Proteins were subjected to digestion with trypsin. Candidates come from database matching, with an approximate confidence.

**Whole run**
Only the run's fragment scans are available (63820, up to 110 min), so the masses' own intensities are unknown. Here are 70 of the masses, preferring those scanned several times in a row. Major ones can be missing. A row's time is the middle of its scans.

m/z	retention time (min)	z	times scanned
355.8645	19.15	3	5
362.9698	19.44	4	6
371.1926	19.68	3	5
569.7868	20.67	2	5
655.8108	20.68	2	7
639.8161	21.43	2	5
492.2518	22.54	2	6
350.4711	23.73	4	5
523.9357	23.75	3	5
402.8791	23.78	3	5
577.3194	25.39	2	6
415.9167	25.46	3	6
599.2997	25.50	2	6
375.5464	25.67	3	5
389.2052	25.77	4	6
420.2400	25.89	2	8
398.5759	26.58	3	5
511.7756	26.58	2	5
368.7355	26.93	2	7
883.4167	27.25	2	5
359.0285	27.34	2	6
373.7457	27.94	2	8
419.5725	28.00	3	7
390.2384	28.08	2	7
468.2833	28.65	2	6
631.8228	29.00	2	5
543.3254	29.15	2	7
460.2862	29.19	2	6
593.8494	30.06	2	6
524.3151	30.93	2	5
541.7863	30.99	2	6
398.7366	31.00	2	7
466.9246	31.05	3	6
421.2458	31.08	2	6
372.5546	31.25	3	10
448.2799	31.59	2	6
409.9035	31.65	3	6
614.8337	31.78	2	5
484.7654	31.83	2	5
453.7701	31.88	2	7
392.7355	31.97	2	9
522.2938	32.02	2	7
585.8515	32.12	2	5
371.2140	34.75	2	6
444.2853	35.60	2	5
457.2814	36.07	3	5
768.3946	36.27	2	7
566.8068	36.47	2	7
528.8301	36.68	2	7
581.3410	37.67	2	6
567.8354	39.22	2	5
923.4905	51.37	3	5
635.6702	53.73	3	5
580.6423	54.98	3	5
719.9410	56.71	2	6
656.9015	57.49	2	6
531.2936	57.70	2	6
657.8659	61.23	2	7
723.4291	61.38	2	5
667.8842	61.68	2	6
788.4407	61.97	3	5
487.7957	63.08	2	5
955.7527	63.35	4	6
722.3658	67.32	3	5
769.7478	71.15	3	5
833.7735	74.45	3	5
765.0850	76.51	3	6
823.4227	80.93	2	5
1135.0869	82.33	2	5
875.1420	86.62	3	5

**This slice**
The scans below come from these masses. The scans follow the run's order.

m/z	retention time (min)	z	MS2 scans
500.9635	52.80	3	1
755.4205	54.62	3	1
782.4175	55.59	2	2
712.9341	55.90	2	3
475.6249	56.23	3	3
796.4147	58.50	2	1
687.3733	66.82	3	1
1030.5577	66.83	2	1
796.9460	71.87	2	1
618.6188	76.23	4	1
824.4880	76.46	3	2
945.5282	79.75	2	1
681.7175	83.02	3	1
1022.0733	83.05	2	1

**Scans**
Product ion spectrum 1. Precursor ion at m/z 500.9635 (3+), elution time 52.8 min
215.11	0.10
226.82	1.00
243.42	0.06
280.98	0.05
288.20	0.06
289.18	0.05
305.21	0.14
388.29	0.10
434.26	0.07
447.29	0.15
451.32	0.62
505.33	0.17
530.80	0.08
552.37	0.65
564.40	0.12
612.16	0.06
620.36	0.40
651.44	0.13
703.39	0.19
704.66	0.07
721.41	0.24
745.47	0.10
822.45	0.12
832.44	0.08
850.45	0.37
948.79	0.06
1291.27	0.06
Sequence: [TMTpro]-SLDTEVTK[TMTpro] - 99%
Peak annotations:
m/z 305.21: cleaved tag
m/z 451.32: y1
m/z 505.33: b2
m/z 552.37: y2
m/z 620.36: b3
m/z 651.44: y3
m/z 703.39: b4-H2O
m/z 721.41: b4
m/z 822.45: a5
m/z 832.44: b5-H2O
m/z 850.45: b5

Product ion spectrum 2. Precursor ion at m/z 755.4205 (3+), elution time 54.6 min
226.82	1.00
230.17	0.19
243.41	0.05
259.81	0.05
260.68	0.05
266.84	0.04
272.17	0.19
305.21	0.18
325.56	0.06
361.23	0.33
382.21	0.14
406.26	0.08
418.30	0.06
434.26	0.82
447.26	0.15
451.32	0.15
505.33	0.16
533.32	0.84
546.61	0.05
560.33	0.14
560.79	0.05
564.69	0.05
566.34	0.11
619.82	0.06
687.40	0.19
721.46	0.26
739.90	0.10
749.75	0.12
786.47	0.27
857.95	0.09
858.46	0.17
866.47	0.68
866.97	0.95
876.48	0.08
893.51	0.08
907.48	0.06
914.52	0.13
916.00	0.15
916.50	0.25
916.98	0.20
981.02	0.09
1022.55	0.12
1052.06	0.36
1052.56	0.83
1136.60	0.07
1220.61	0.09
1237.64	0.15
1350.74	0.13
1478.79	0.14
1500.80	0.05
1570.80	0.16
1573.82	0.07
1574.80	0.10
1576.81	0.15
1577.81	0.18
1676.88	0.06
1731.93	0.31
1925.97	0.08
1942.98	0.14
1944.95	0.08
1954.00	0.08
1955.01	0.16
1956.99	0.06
Sequence: [TMTpro]-EVPGVQLTNEGDNRK[TMTpro] - 99%
Peak annotations:
m/z 305.21: cleaved tag
m/z 361.23: y3++
m/z 382.21: internal PGVQ
m/z 406.26: a1
m/z 434.26: b1
m/z 447.26: y5++
m/z 451.32: y1
m/z 505.33: a2
m/z 533.32: b2
m/z 687.40: b4
m/z 721.46: y3
m/z 739.90: y10++
m/z 749.75: precursor-NH3+++
m/z 786.47: b5
m/z 857.95: y13-NH3++
m/z 858.46: y13-NH3++ 13C
m/z 866.47: y13++
m/z 866.97: y13++ 13C
m/z 876.48: y5-NH3
m/z 893.51: y5
m/z 914.52: b6
m/z 916.00: y14++
m/z 916.50: y14++ 13C
m/z 1022.55: y6
m/z 1136.60: y7
m/z 1220.61: y8-NH3
m/z 1237.64: y8
m/z 1350.74: y9
m/z 1478.79: y10
m/z 1731.93: y13

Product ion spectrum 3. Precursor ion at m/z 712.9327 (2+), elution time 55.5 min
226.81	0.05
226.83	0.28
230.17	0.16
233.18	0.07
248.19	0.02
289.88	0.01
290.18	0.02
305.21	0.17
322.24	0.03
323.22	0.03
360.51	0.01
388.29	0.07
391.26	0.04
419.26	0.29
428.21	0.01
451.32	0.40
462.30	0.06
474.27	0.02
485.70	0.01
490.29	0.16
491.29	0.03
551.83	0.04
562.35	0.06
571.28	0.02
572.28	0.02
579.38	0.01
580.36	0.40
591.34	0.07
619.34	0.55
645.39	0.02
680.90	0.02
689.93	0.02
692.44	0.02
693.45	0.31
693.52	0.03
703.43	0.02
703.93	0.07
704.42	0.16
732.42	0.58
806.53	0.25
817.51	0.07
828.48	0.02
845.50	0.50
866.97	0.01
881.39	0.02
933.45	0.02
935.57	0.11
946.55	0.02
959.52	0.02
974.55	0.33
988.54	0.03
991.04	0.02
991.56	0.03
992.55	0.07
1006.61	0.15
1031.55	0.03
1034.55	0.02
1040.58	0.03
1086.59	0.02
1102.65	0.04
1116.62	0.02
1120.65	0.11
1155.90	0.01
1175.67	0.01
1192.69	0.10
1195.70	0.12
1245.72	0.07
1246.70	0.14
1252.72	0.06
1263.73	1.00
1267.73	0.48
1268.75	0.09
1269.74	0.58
Sequence: [TMTpro]-NAELIEK[TMTpro] - 99%
Peak annotations:
m/z 305.21: cleaved tag
m/z 391.26: a1
m/z 419.26: b1
m/z 451.32: y1
m/z 462.30: a2
m/z 490.29: b2
m/z 562.35: y2-H2O
m/z 580.36: y2
m/z 591.34: a3
m/z 619.34: b3
m/z 693.45: y3
m/z 703.93: precursor-H2O++
m/z 704.42: precursor-NH3++
m/z 732.42: b4
m/z 806.53: y4
m/z 817.51: a5
m/z 828.48: b5-NH3
m/z 845.50: b5
m/z 935.57: y5
m/z 946.55: a6
m/z 974.55: b6
m/z 1006.61: y6

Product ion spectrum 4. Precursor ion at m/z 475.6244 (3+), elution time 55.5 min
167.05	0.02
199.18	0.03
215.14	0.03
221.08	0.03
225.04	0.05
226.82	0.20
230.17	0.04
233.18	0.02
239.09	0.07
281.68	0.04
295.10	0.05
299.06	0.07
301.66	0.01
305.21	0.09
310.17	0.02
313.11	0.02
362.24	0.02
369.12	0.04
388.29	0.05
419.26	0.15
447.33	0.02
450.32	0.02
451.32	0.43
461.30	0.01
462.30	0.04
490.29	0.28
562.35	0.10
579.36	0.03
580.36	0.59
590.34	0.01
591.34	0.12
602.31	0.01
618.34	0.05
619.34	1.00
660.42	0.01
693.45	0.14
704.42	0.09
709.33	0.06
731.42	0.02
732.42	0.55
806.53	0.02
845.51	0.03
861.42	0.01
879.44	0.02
Same neutral mass as scan 3, in a different charge state and at about the same time. The peaks in common include scan 3's b2, b3, b4, b5, y1, y2, y3 and y4.
Sequence: [TMTpro]-NAELIEK[TMTpro] - 98%
Peak annotations:
m/z 281.68: y2-H2O++
m/z 305.21: cleaved tag
m/z 419.26: b1
m/z 451.32: y1
m/z 462.30: a2
m/z 490.29: b2
m/z 562.35: y2-H2O
m/z 580.36: y2
m/z 591.34: a3
m/z 602.31: b3-NH3
m/z 619.34: b3
m/z 693.45: y3
m/z 704.42: a4
m/z 732.42: b4
m/z 806.53: y4
m/z 845.51: b5

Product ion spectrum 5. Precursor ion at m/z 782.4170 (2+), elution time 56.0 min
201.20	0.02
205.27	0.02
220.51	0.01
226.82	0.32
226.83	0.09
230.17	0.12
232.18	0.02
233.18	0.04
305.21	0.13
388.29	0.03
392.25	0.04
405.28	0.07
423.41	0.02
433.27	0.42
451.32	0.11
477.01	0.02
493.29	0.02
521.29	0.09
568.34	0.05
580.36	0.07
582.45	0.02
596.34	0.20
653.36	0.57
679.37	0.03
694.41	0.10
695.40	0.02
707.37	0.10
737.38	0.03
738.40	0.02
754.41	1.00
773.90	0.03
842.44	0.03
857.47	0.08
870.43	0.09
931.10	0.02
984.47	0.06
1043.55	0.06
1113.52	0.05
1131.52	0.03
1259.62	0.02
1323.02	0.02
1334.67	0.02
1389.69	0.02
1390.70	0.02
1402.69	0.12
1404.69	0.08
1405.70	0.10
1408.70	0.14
Sequence: [TMTpro]-SEWYNEK[TMTpro] - 99%
Peak annotations:
m/z 305.21: cleaved tag
m/z 392.25: b1
m/z 451.32: y1
m/z 493.29: a2
m/z 521.29: b2
m/z 580.36: y2
m/z 679.37: a3
m/z 694.41: y3
m/z 707.37: b3
m/z 773.90: precursor-NH3++
m/z 842.44: a4
m/z 857.47: y4
m/z 870.43: b4
m/z 984.47: b5
m/z 1043.55: y5
m/z 1113.52: b6

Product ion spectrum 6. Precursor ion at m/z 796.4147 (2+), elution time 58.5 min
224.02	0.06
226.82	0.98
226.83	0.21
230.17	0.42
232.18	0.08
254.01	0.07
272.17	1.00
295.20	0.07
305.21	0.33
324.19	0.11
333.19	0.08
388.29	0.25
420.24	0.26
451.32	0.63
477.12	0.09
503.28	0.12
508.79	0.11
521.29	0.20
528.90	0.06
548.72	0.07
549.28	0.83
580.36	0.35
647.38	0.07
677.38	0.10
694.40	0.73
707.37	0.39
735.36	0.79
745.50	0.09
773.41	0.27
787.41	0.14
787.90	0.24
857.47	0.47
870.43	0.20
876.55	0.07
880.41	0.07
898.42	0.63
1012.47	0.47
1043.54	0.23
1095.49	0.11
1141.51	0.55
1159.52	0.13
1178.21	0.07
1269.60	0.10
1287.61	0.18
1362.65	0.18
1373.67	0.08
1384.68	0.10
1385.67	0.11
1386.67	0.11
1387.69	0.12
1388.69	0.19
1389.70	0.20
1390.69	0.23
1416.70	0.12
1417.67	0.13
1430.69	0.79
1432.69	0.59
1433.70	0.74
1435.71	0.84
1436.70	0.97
Against scan 5, this peptide measures about 28.00 Da heavier. Recurring here: scan 5's y1, y2, y3, y4 and y5. Moved by the same mass: scan 5's b1 to 420.24, b2 to 549.28, b3 to 735.36, b4 to 898.42, b5 to 1012.47.
Sequence: [TMTpro]-S[Formyl]EWYNEK[TMTpro] - 90%
Peak annotations:
m/z 305.21: cleaved tag
m/z 420.24: b1
m/z 451.32: y1
m/z 521.29: a2
m/z 549.28: b2
m/z 580.36: y2
m/z 677.38: y3-NH3
m/z 694.40: y3
m/z 707.37: a3
m/z 735.36: b3
m/z 787.41: precursor-H2O++
m/z 787.90: precursor-NH3++
m/z 857.47: y4
m/z 870.43: a4
m/z 880.41: b4-H2O
m/z 898.42: b4
m/z 1012.47: b5
m/z 1043.54: y5
m/z 1141.51: b6

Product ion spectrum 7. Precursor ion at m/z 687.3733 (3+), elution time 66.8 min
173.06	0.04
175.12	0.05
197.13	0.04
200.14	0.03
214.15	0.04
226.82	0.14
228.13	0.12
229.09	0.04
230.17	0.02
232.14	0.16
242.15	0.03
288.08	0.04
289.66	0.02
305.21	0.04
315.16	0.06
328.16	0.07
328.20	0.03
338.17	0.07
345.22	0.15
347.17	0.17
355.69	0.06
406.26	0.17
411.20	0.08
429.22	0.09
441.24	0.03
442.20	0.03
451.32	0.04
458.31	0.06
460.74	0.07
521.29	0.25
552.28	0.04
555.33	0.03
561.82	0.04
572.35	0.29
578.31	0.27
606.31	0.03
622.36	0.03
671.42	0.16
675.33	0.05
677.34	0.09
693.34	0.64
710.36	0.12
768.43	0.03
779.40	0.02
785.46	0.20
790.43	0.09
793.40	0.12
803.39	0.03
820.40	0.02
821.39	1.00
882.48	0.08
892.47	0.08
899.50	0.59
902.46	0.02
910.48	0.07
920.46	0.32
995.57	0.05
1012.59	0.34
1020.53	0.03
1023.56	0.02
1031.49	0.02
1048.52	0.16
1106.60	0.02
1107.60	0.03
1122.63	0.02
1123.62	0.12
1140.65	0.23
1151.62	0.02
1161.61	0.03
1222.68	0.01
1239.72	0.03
Sequence: [TMTpro]-TDGDQVQINNVNILGR - 99%
Peak annotations:
m/z 173.06: internal DG
m/z 175.12: y1
m/z 200.14: internal QV-CO
m/z 214.15: internal QI-CO
m/z 228.13: internal QV
m/z 229.09: internal NN
m/z 232.14: y2
m/z 242.15: internal QI
m/z 288.08: internal DGD
m/z 305.21: cleaved tag
m/z 328.16: internal NNV
m/z 328.20: y3-NH3
m/z 345.22: y3
m/z 406.26: b1
m/z 441.24: internal INNV
m/z 442.20: internal NNVN
m/z 458.31: y4
m/z 521.29: b2
m/z 555.33: y5-NH3
m/z 572.35: y5
m/z 578.31: b3
m/z 671.42: y6
m/z 675.33: b4-H2O
m/z 693.34: b4
m/z 768.43: y7-NH3
m/z 785.46: y7
m/z 793.40: a5
m/z 803.39: b5-H2O
m/z 821.39: b5
m/z 882.48: y8-NH3
m/z 892.47: a6
m/z 899.50: y8
m/z 902.46: b6-H2O
m/z 920.46: b6
m/z 995.57: y9-NH3
m/z 1012.59: y9
m/z 1020.53: a7
m/z 1031.49: b7-NH3
m/z 1048.52: b7
m/z 1123.62: y10-NH3
m/z 1140.65: y10
m/z 1161.61: b8
m/z 1222.68: y11-NH3
m/z 1239.72: y11

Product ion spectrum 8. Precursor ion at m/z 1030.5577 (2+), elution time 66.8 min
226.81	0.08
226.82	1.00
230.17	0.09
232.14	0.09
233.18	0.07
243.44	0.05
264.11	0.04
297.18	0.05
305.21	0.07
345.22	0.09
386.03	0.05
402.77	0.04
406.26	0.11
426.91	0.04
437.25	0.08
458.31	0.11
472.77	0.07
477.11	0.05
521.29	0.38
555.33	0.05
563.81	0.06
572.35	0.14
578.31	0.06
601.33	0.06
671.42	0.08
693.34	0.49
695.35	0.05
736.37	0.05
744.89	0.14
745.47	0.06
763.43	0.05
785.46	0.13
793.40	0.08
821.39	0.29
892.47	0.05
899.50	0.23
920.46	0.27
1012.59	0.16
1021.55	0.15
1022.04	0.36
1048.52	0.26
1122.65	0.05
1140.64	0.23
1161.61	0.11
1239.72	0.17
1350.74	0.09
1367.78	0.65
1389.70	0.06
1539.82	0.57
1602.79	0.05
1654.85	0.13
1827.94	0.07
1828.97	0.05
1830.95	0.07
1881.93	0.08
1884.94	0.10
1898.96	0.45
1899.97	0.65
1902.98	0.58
The same neutral mass as scan 7, at another charge and at about the same time. Recurring here: that scan's y4, y5, y6, y7, y8, y9, y10 and y11.
Sequence: [TMTpro]-TDGDQVQINNVNILGR - 99%
Peak annotations:
m/z 232.14: y2
m/z 305.21: cleaved tag
m/z 345.22: y3
m/z 406.26: b1
m/z 458.31: y4
m/z 521.29: b2
m/z 555.33: y5-NH3
m/z 572.35: y5
m/z 578.31: b3
m/z 671.42: y6
m/z 693.34: b4
m/z 785.46: y7
m/z 793.40: a5
m/z 821.39: b5
m/z 892.47: a6
m/z 899.50: y8
m/z 920.46: b6
m/z 1012.59: y9
m/z 1021.55: precursor-H2O++
m/z 1022.04: precursor-NH3++
m/z 1048.52: b7
m/z 1140.64: y10
m/z 1161.61: b8
m/z 1239.72: y11
m/z 1350.74: y12-NH3
m/z 1367.78: y12
m/z 1389.70: b10
m/z 1539.82: y14
m/z 1602.79: b12
m/z 1654.85: y15
m/z 1828.97: b14

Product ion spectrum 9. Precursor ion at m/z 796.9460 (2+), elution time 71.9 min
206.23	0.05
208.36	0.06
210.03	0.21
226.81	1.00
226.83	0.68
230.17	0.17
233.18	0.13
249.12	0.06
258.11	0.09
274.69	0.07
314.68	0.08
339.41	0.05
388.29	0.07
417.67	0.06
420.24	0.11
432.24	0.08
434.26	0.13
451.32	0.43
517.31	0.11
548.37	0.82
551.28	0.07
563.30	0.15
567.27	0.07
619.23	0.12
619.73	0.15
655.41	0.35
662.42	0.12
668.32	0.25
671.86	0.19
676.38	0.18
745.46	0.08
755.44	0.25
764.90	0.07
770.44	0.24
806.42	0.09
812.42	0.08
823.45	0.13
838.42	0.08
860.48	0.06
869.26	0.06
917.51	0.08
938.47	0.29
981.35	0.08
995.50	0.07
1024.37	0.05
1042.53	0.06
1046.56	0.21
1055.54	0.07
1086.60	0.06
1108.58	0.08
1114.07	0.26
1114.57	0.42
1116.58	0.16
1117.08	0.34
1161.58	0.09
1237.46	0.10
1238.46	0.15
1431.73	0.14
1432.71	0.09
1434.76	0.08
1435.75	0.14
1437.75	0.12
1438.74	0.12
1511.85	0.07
Sequence: [TMTpro]-EEIFN[Deamidated]GFK[TMTpro] - 99%
Peak annotations:
m/z 434.26: b1
m/z 451.32: y1
m/z 563.30: b2
m/z 655.41: y3
m/z 676.38: b3
m/z 770.44: y4
m/z 823.45: b4
m/z 917.51: y5
m/z 938.47: b5
m/z 995.50: b6

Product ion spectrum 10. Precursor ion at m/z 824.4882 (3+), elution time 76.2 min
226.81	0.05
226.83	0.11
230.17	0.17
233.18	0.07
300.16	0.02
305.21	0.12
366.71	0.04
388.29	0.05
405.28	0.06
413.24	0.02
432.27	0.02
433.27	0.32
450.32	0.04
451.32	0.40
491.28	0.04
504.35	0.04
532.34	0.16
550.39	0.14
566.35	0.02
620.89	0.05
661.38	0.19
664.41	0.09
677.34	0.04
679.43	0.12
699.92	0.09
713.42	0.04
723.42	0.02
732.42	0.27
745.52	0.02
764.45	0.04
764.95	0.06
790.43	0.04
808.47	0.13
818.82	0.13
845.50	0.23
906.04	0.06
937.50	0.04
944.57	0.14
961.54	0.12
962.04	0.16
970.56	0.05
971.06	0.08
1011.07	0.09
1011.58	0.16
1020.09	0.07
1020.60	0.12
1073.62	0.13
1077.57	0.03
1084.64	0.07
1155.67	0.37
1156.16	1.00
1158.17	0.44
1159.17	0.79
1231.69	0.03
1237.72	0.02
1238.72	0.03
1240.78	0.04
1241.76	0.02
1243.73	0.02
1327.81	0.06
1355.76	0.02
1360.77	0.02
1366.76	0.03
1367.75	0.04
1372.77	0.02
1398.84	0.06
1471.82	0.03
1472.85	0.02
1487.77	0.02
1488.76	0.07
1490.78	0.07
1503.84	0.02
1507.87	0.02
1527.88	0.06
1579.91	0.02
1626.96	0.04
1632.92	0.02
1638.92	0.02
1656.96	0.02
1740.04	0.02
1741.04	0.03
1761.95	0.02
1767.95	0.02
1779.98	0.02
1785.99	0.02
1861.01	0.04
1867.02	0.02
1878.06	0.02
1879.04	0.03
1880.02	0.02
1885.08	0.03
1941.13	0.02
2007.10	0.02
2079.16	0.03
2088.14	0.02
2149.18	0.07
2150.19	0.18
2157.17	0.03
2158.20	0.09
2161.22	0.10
Sequence: [TMTpro]-QVEALVEASK[TMTpro]EEVK[TMTpro] - 99%
Peak annotations:
m/z 300.16: internal VEA
m/z 305.21: cleaved tag
m/z 405.28: a1
m/z 413.24: internal VEAL
m/z 433.27: b1
m/z 451.32: y1
m/z 504.35: a2
m/z 532.34: b2
m/z 550.39: y2
m/z 620.89: y5++
m/z 661.38: b3
m/z 664.41: y6++
m/z 679.43: y3
m/z 699.92: y7++
m/z 732.42: b4
m/z 764.45: y8++
m/z 764.95: y8++ 13C
m/z 808.47: y4
m/z 818.82: precursor-NH3+++
m/z 845.50: b5
m/z 906.04: y11++
m/z 944.57: b6
m/z 961.54: b12++
m/z 962.04: y12-NH3++
m/z 970.56: y12++
m/z 971.06: y12++ 13C
m/z 1011.07: b13++
m/z 1011.58: y13-NH3++
m/z 1020.09: y13++
m/z 1020.60: y13++ 13C
m/z 1073.62: b7
m/z 1231.69: b9
m/z 1240.78: y5
m/z 1327.81: y6
m/z 1398.84: y7
m/z 1527.88: y8
m/z 1626.96: y9
m/z 1740.04: y10
m/z 1741.04: y10 13C
Probable second peptide in the scan: [TMTpro]-ADGELFFDK[TMTpro] (2+, m/z 825.46): b2 491.28, y2 566.35, b4 677.34, y3 713.42, b5 790.43, b6 937.50

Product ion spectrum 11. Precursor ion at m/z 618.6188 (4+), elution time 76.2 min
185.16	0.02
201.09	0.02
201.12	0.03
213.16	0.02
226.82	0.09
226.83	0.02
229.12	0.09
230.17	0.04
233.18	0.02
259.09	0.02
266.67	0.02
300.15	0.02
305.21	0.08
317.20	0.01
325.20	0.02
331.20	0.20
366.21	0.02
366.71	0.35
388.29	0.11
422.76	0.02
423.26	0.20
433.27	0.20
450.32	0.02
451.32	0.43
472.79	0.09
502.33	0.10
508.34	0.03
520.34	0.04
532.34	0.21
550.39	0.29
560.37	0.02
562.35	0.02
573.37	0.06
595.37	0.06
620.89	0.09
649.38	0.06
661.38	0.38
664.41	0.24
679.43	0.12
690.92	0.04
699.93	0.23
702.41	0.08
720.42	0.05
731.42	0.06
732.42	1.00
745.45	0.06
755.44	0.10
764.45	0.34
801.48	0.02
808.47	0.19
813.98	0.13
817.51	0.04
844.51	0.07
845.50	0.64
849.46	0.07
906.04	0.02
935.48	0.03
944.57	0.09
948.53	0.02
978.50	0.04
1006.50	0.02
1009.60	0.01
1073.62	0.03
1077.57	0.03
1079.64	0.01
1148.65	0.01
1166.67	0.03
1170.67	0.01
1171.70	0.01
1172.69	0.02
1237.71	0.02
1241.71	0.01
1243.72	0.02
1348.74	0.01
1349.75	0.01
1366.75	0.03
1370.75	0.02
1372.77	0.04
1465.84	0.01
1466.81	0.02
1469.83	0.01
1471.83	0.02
The same neutral mass as scan 10, in a different charge state and at about the same time. Shared peaks include scan 10's y2, y3, y4, y5++, y6++, y7++, y8++ and y11++.
Sequence: [TMTpro]-QVEALVEASK[TMTpro]EEVK[TMTpro] - 99%
Peak annotations:
m/z 185.16: internal LV-CO
m/z 201.09: internal EA
m/z 201.12: internal VE-CO
m/z 213.16: internal LV
m/z 229.12: internal VE
m/z 259.09: internal EE
m/z 300.15: internal VEA
m/z 305.21: cleaved tag
m/z 433.27: b1
m/z 451.32: y1
m/z 502.33: internal SK[TMTpro]-H2O
m/z 520.34: internal SK[TMTpro]
m/z 532.34: b2
m/z 550.39: y2
m/z 562.35: internal K[TMTpro]E
m/z 620.89: y5++
m/z 649.38: internal SK[TMTpro]E
m/z 661.38: b3
m/z 664.41: y6++
m/z 679.43: y3
m/z 690.92: y7-H2O++
m/z 699.93: y7++
m/z 720.42: internal EASK[TMTpro]
m/z 732.42: b4
m/z 755.44: y8-H2O++
m/z 764.45: y8++
m/z 808.47: y4
m/z 813.98: y9++
m/z 817.51: a5
m/z 845.50: b5
m/z 906.04: y11++
m/z 944.57: b6
m/z 1073.62: b7

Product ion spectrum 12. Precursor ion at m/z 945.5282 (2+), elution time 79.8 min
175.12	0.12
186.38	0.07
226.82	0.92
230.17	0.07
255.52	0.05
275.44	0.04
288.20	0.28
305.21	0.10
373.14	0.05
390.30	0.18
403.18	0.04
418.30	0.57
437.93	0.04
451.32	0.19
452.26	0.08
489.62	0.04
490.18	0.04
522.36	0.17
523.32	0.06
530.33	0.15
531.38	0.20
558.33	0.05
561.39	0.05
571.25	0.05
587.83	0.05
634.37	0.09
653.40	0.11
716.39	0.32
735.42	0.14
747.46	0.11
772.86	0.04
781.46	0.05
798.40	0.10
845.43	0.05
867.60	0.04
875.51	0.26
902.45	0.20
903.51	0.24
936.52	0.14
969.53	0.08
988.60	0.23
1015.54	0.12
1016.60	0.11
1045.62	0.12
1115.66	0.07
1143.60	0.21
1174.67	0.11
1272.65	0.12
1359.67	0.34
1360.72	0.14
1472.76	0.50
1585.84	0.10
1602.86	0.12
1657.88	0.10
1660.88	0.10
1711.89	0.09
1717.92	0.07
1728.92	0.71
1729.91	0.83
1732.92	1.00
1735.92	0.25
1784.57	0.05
Sequence: [TMTpro]-LLSEQLGEGEIELR - 99%
Peak annotations:
m/z 175.12: y1
m/z 288.20: y2
m/z 305.21: cleaved tag
m/z 373.14: internal GEGE
m/z 390.30: a1
m/z 418.30: b1
m/z 530.33: y4
m/z 531.38: b2
m/z 716.39: y6
m/z 747.46: b4
m/z 845.43: y7
m/z 875.51: b5
m/z 902.45: y8
m/z 936.52: precursor-H2O++
m/z 988.60: b6
m/z 1015.54: y9
m/z 1045.62: b7
m/z 1143.60: y10
m/z 1174.67: b8
m/z 1272.65: y11
m/z 1359.67: y12
m/z 1360.72: b10
m/z 1472.76: y13
m/z 1585.84: b12-NH3
m/z 1602.86: b12
Probable second peptide in the scan: [TMTpro]-LTDTPAIVSTDADEMSTQMAK[TMTpro] (3+, m/z 945.15): y1 451.32, y2 522.36, b3 634.37, y3 653.40, b4 735.42, y4 781.46, b6 903.51, y6 969.53, b7 1016.60, b8 1115.66

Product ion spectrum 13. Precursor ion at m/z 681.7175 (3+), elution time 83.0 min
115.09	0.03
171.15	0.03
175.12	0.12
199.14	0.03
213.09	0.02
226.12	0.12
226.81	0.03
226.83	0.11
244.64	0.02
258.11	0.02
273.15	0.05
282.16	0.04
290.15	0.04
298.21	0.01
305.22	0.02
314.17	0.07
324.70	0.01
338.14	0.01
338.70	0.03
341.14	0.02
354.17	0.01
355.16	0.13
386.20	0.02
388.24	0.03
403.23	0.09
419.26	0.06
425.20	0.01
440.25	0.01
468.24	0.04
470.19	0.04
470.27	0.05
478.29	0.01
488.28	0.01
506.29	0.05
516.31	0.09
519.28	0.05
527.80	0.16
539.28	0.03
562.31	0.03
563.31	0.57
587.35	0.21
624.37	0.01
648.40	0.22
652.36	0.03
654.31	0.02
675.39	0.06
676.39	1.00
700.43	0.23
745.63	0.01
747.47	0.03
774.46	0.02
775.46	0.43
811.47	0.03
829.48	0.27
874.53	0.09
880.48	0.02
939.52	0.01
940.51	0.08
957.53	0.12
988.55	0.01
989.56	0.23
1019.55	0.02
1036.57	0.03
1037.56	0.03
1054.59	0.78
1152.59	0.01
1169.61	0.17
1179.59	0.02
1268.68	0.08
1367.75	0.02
Sequence: [TMTpro]-NSGIVVDPQELALLDR - 99%
Peak annotations:
m/z 171.15: internal VV-CO
m/z 175.12: y1
m/z 199.14: internal VV
m/z 213.09: internal DP
m/z 226.12: internal PQ
m/z 258.11: internal QE
m/z 290.15: y2
m/z 298.21: internal LAL
m/z 305.22: cleaved tag
m/z 314.17: internal VVD
m/z 341.14: internal DPQ
m/z 355.16: internal PQE
m/z 386.20: y3-NH3
m/z 403.23: y3
m/z 419.26: b1
m/z 468.24: internal PQEL
m/z 470.19: internal DPQE
m/z 470.27: y8-H2O++
m/z 478.29: a2
m/z 488.28: b2-H2O
m/z 506.29: b2
m/z 516.31: y4
m/z 519.28: y9-NH3++
m/z 527.80: y9++
m/z 539.28: internal PQELA
m/z 563.31: b3
m/z 587.35: y5
m/z 648.40: a4
m/z 652.36: internal PQELAL
m/z 676.39: b4
m/z 700.43: y6
m/z 747.47: a5
m/z 775.46: b5
m/z 811.47: y7-H2O
m/z 829.48: y7
m/z 874.53: b6
m/z 939.52: y8-H2O
m/z 940.51: y8-NH3
m/z 957.53: y8
m/z 989.56: b7
m/z 1036.57: y9-H2O
m/z 1037.56: y9-NH3
m/z 1054.59: y9
m/z 1152.59: y10-NH3
m/z 1169.61: y10
m/z 1268.68: y11
m/z 1367.75: y12

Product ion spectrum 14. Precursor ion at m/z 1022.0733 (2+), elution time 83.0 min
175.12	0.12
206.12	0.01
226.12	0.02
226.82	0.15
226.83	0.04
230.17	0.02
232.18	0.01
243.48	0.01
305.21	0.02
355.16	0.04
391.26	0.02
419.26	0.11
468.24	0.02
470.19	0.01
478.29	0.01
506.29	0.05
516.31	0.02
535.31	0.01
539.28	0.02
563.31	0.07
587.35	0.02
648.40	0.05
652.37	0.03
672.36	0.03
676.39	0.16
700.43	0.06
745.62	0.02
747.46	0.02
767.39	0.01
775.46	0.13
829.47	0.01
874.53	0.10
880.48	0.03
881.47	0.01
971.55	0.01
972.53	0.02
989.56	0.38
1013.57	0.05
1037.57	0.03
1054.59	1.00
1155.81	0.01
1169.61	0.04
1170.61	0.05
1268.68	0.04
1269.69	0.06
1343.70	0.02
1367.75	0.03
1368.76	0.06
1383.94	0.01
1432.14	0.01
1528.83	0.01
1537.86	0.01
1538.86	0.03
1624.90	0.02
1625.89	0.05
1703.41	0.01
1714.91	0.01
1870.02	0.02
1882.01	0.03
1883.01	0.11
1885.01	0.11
The same neutral mass as scan 13, in a different charge state and at about the same time. Recurring here: scan 13's y4, y5, y6, y7, y9, y10, y11 and y12.
Sequence: [TMTpro]-NSGIVVDPQELALLDR - 99%
Peak annotations:
m/z 175.12: y1
m/z 226.12: internal PQ
m/z 305.21: cleaved tag
m/z 355.16: internal PQE
m/z 391.26: a1
m/z 419.26: b1
m/z 468.24: internal PQEL
m/z 470.19: internal DPQE
m/z 478.29: a2
m/z 506.29: b2
m/z 516.31: y4
m/z 535.31: a3
m/z 539.28: internal PQELA
m/z 563.31: b3
m/z 587.35: y5
m/z 648.40: a4
m/z 652.37: internal PQELAL
m/z 676.39: b4
m/z 700.43: y6
m/z 747.46: a5
m/z 775.46: b5
m/z 829.47: y7
m/z 874.53: b6
m/z 971.55: b7-H2O
m/z 972.53: b7-NH3
m/z 989.56: b7
m/z 1013.57: precursor-NH3++
m/z 1037.57: y9-NH3
m/z 1054.59: y9
m/z 1169.61: y10
m/z 1170.61: y10 13C
m/z 1268.68: y11
m/z 1269.69: y11 13C
m/z 1343.70: b10
m/z 1367.75: y12
m/z 1537.86: y14
m/z 1624.90: y15

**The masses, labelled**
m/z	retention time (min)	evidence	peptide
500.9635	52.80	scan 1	[TMTpro]-SLDTEVTK[TMTpro]
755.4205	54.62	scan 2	[TMTpro]-EVPGVQLTNEGDNRK[TMTpro]
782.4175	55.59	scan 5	[TMTpro]-SEWYNEK[TMTpro]
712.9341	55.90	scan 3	[TMTpro]-NAELIEK[TMTpro]
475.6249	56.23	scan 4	[TMTpro]-NAELIEK[TMTpro]
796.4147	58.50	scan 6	[TMTpro]-S[Formyl]EWYNEK[TMTpro]
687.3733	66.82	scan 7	[TMTpro]-TDGDQVQINNVNILGR
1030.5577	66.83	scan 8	[TMTpro]-TDGDQVQINNVNILGR
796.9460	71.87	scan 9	[TMTpro]-EEIFN[Deamidated]GFK[TMTpro]
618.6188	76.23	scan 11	[TMTpro]-QVEALVEASK[TMTpro]EEVK[TMTpro]
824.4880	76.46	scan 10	[TMTpro]-QVEALVEASK[TMTpro]EEVK[TMTpro]
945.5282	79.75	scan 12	[TMTpro]-LLSEQLGEGEIELR
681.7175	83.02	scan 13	[TMTpro]-NSGIVVDPQELALLDR
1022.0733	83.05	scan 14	[TMTpro]-NSGIVVDPQELALLDR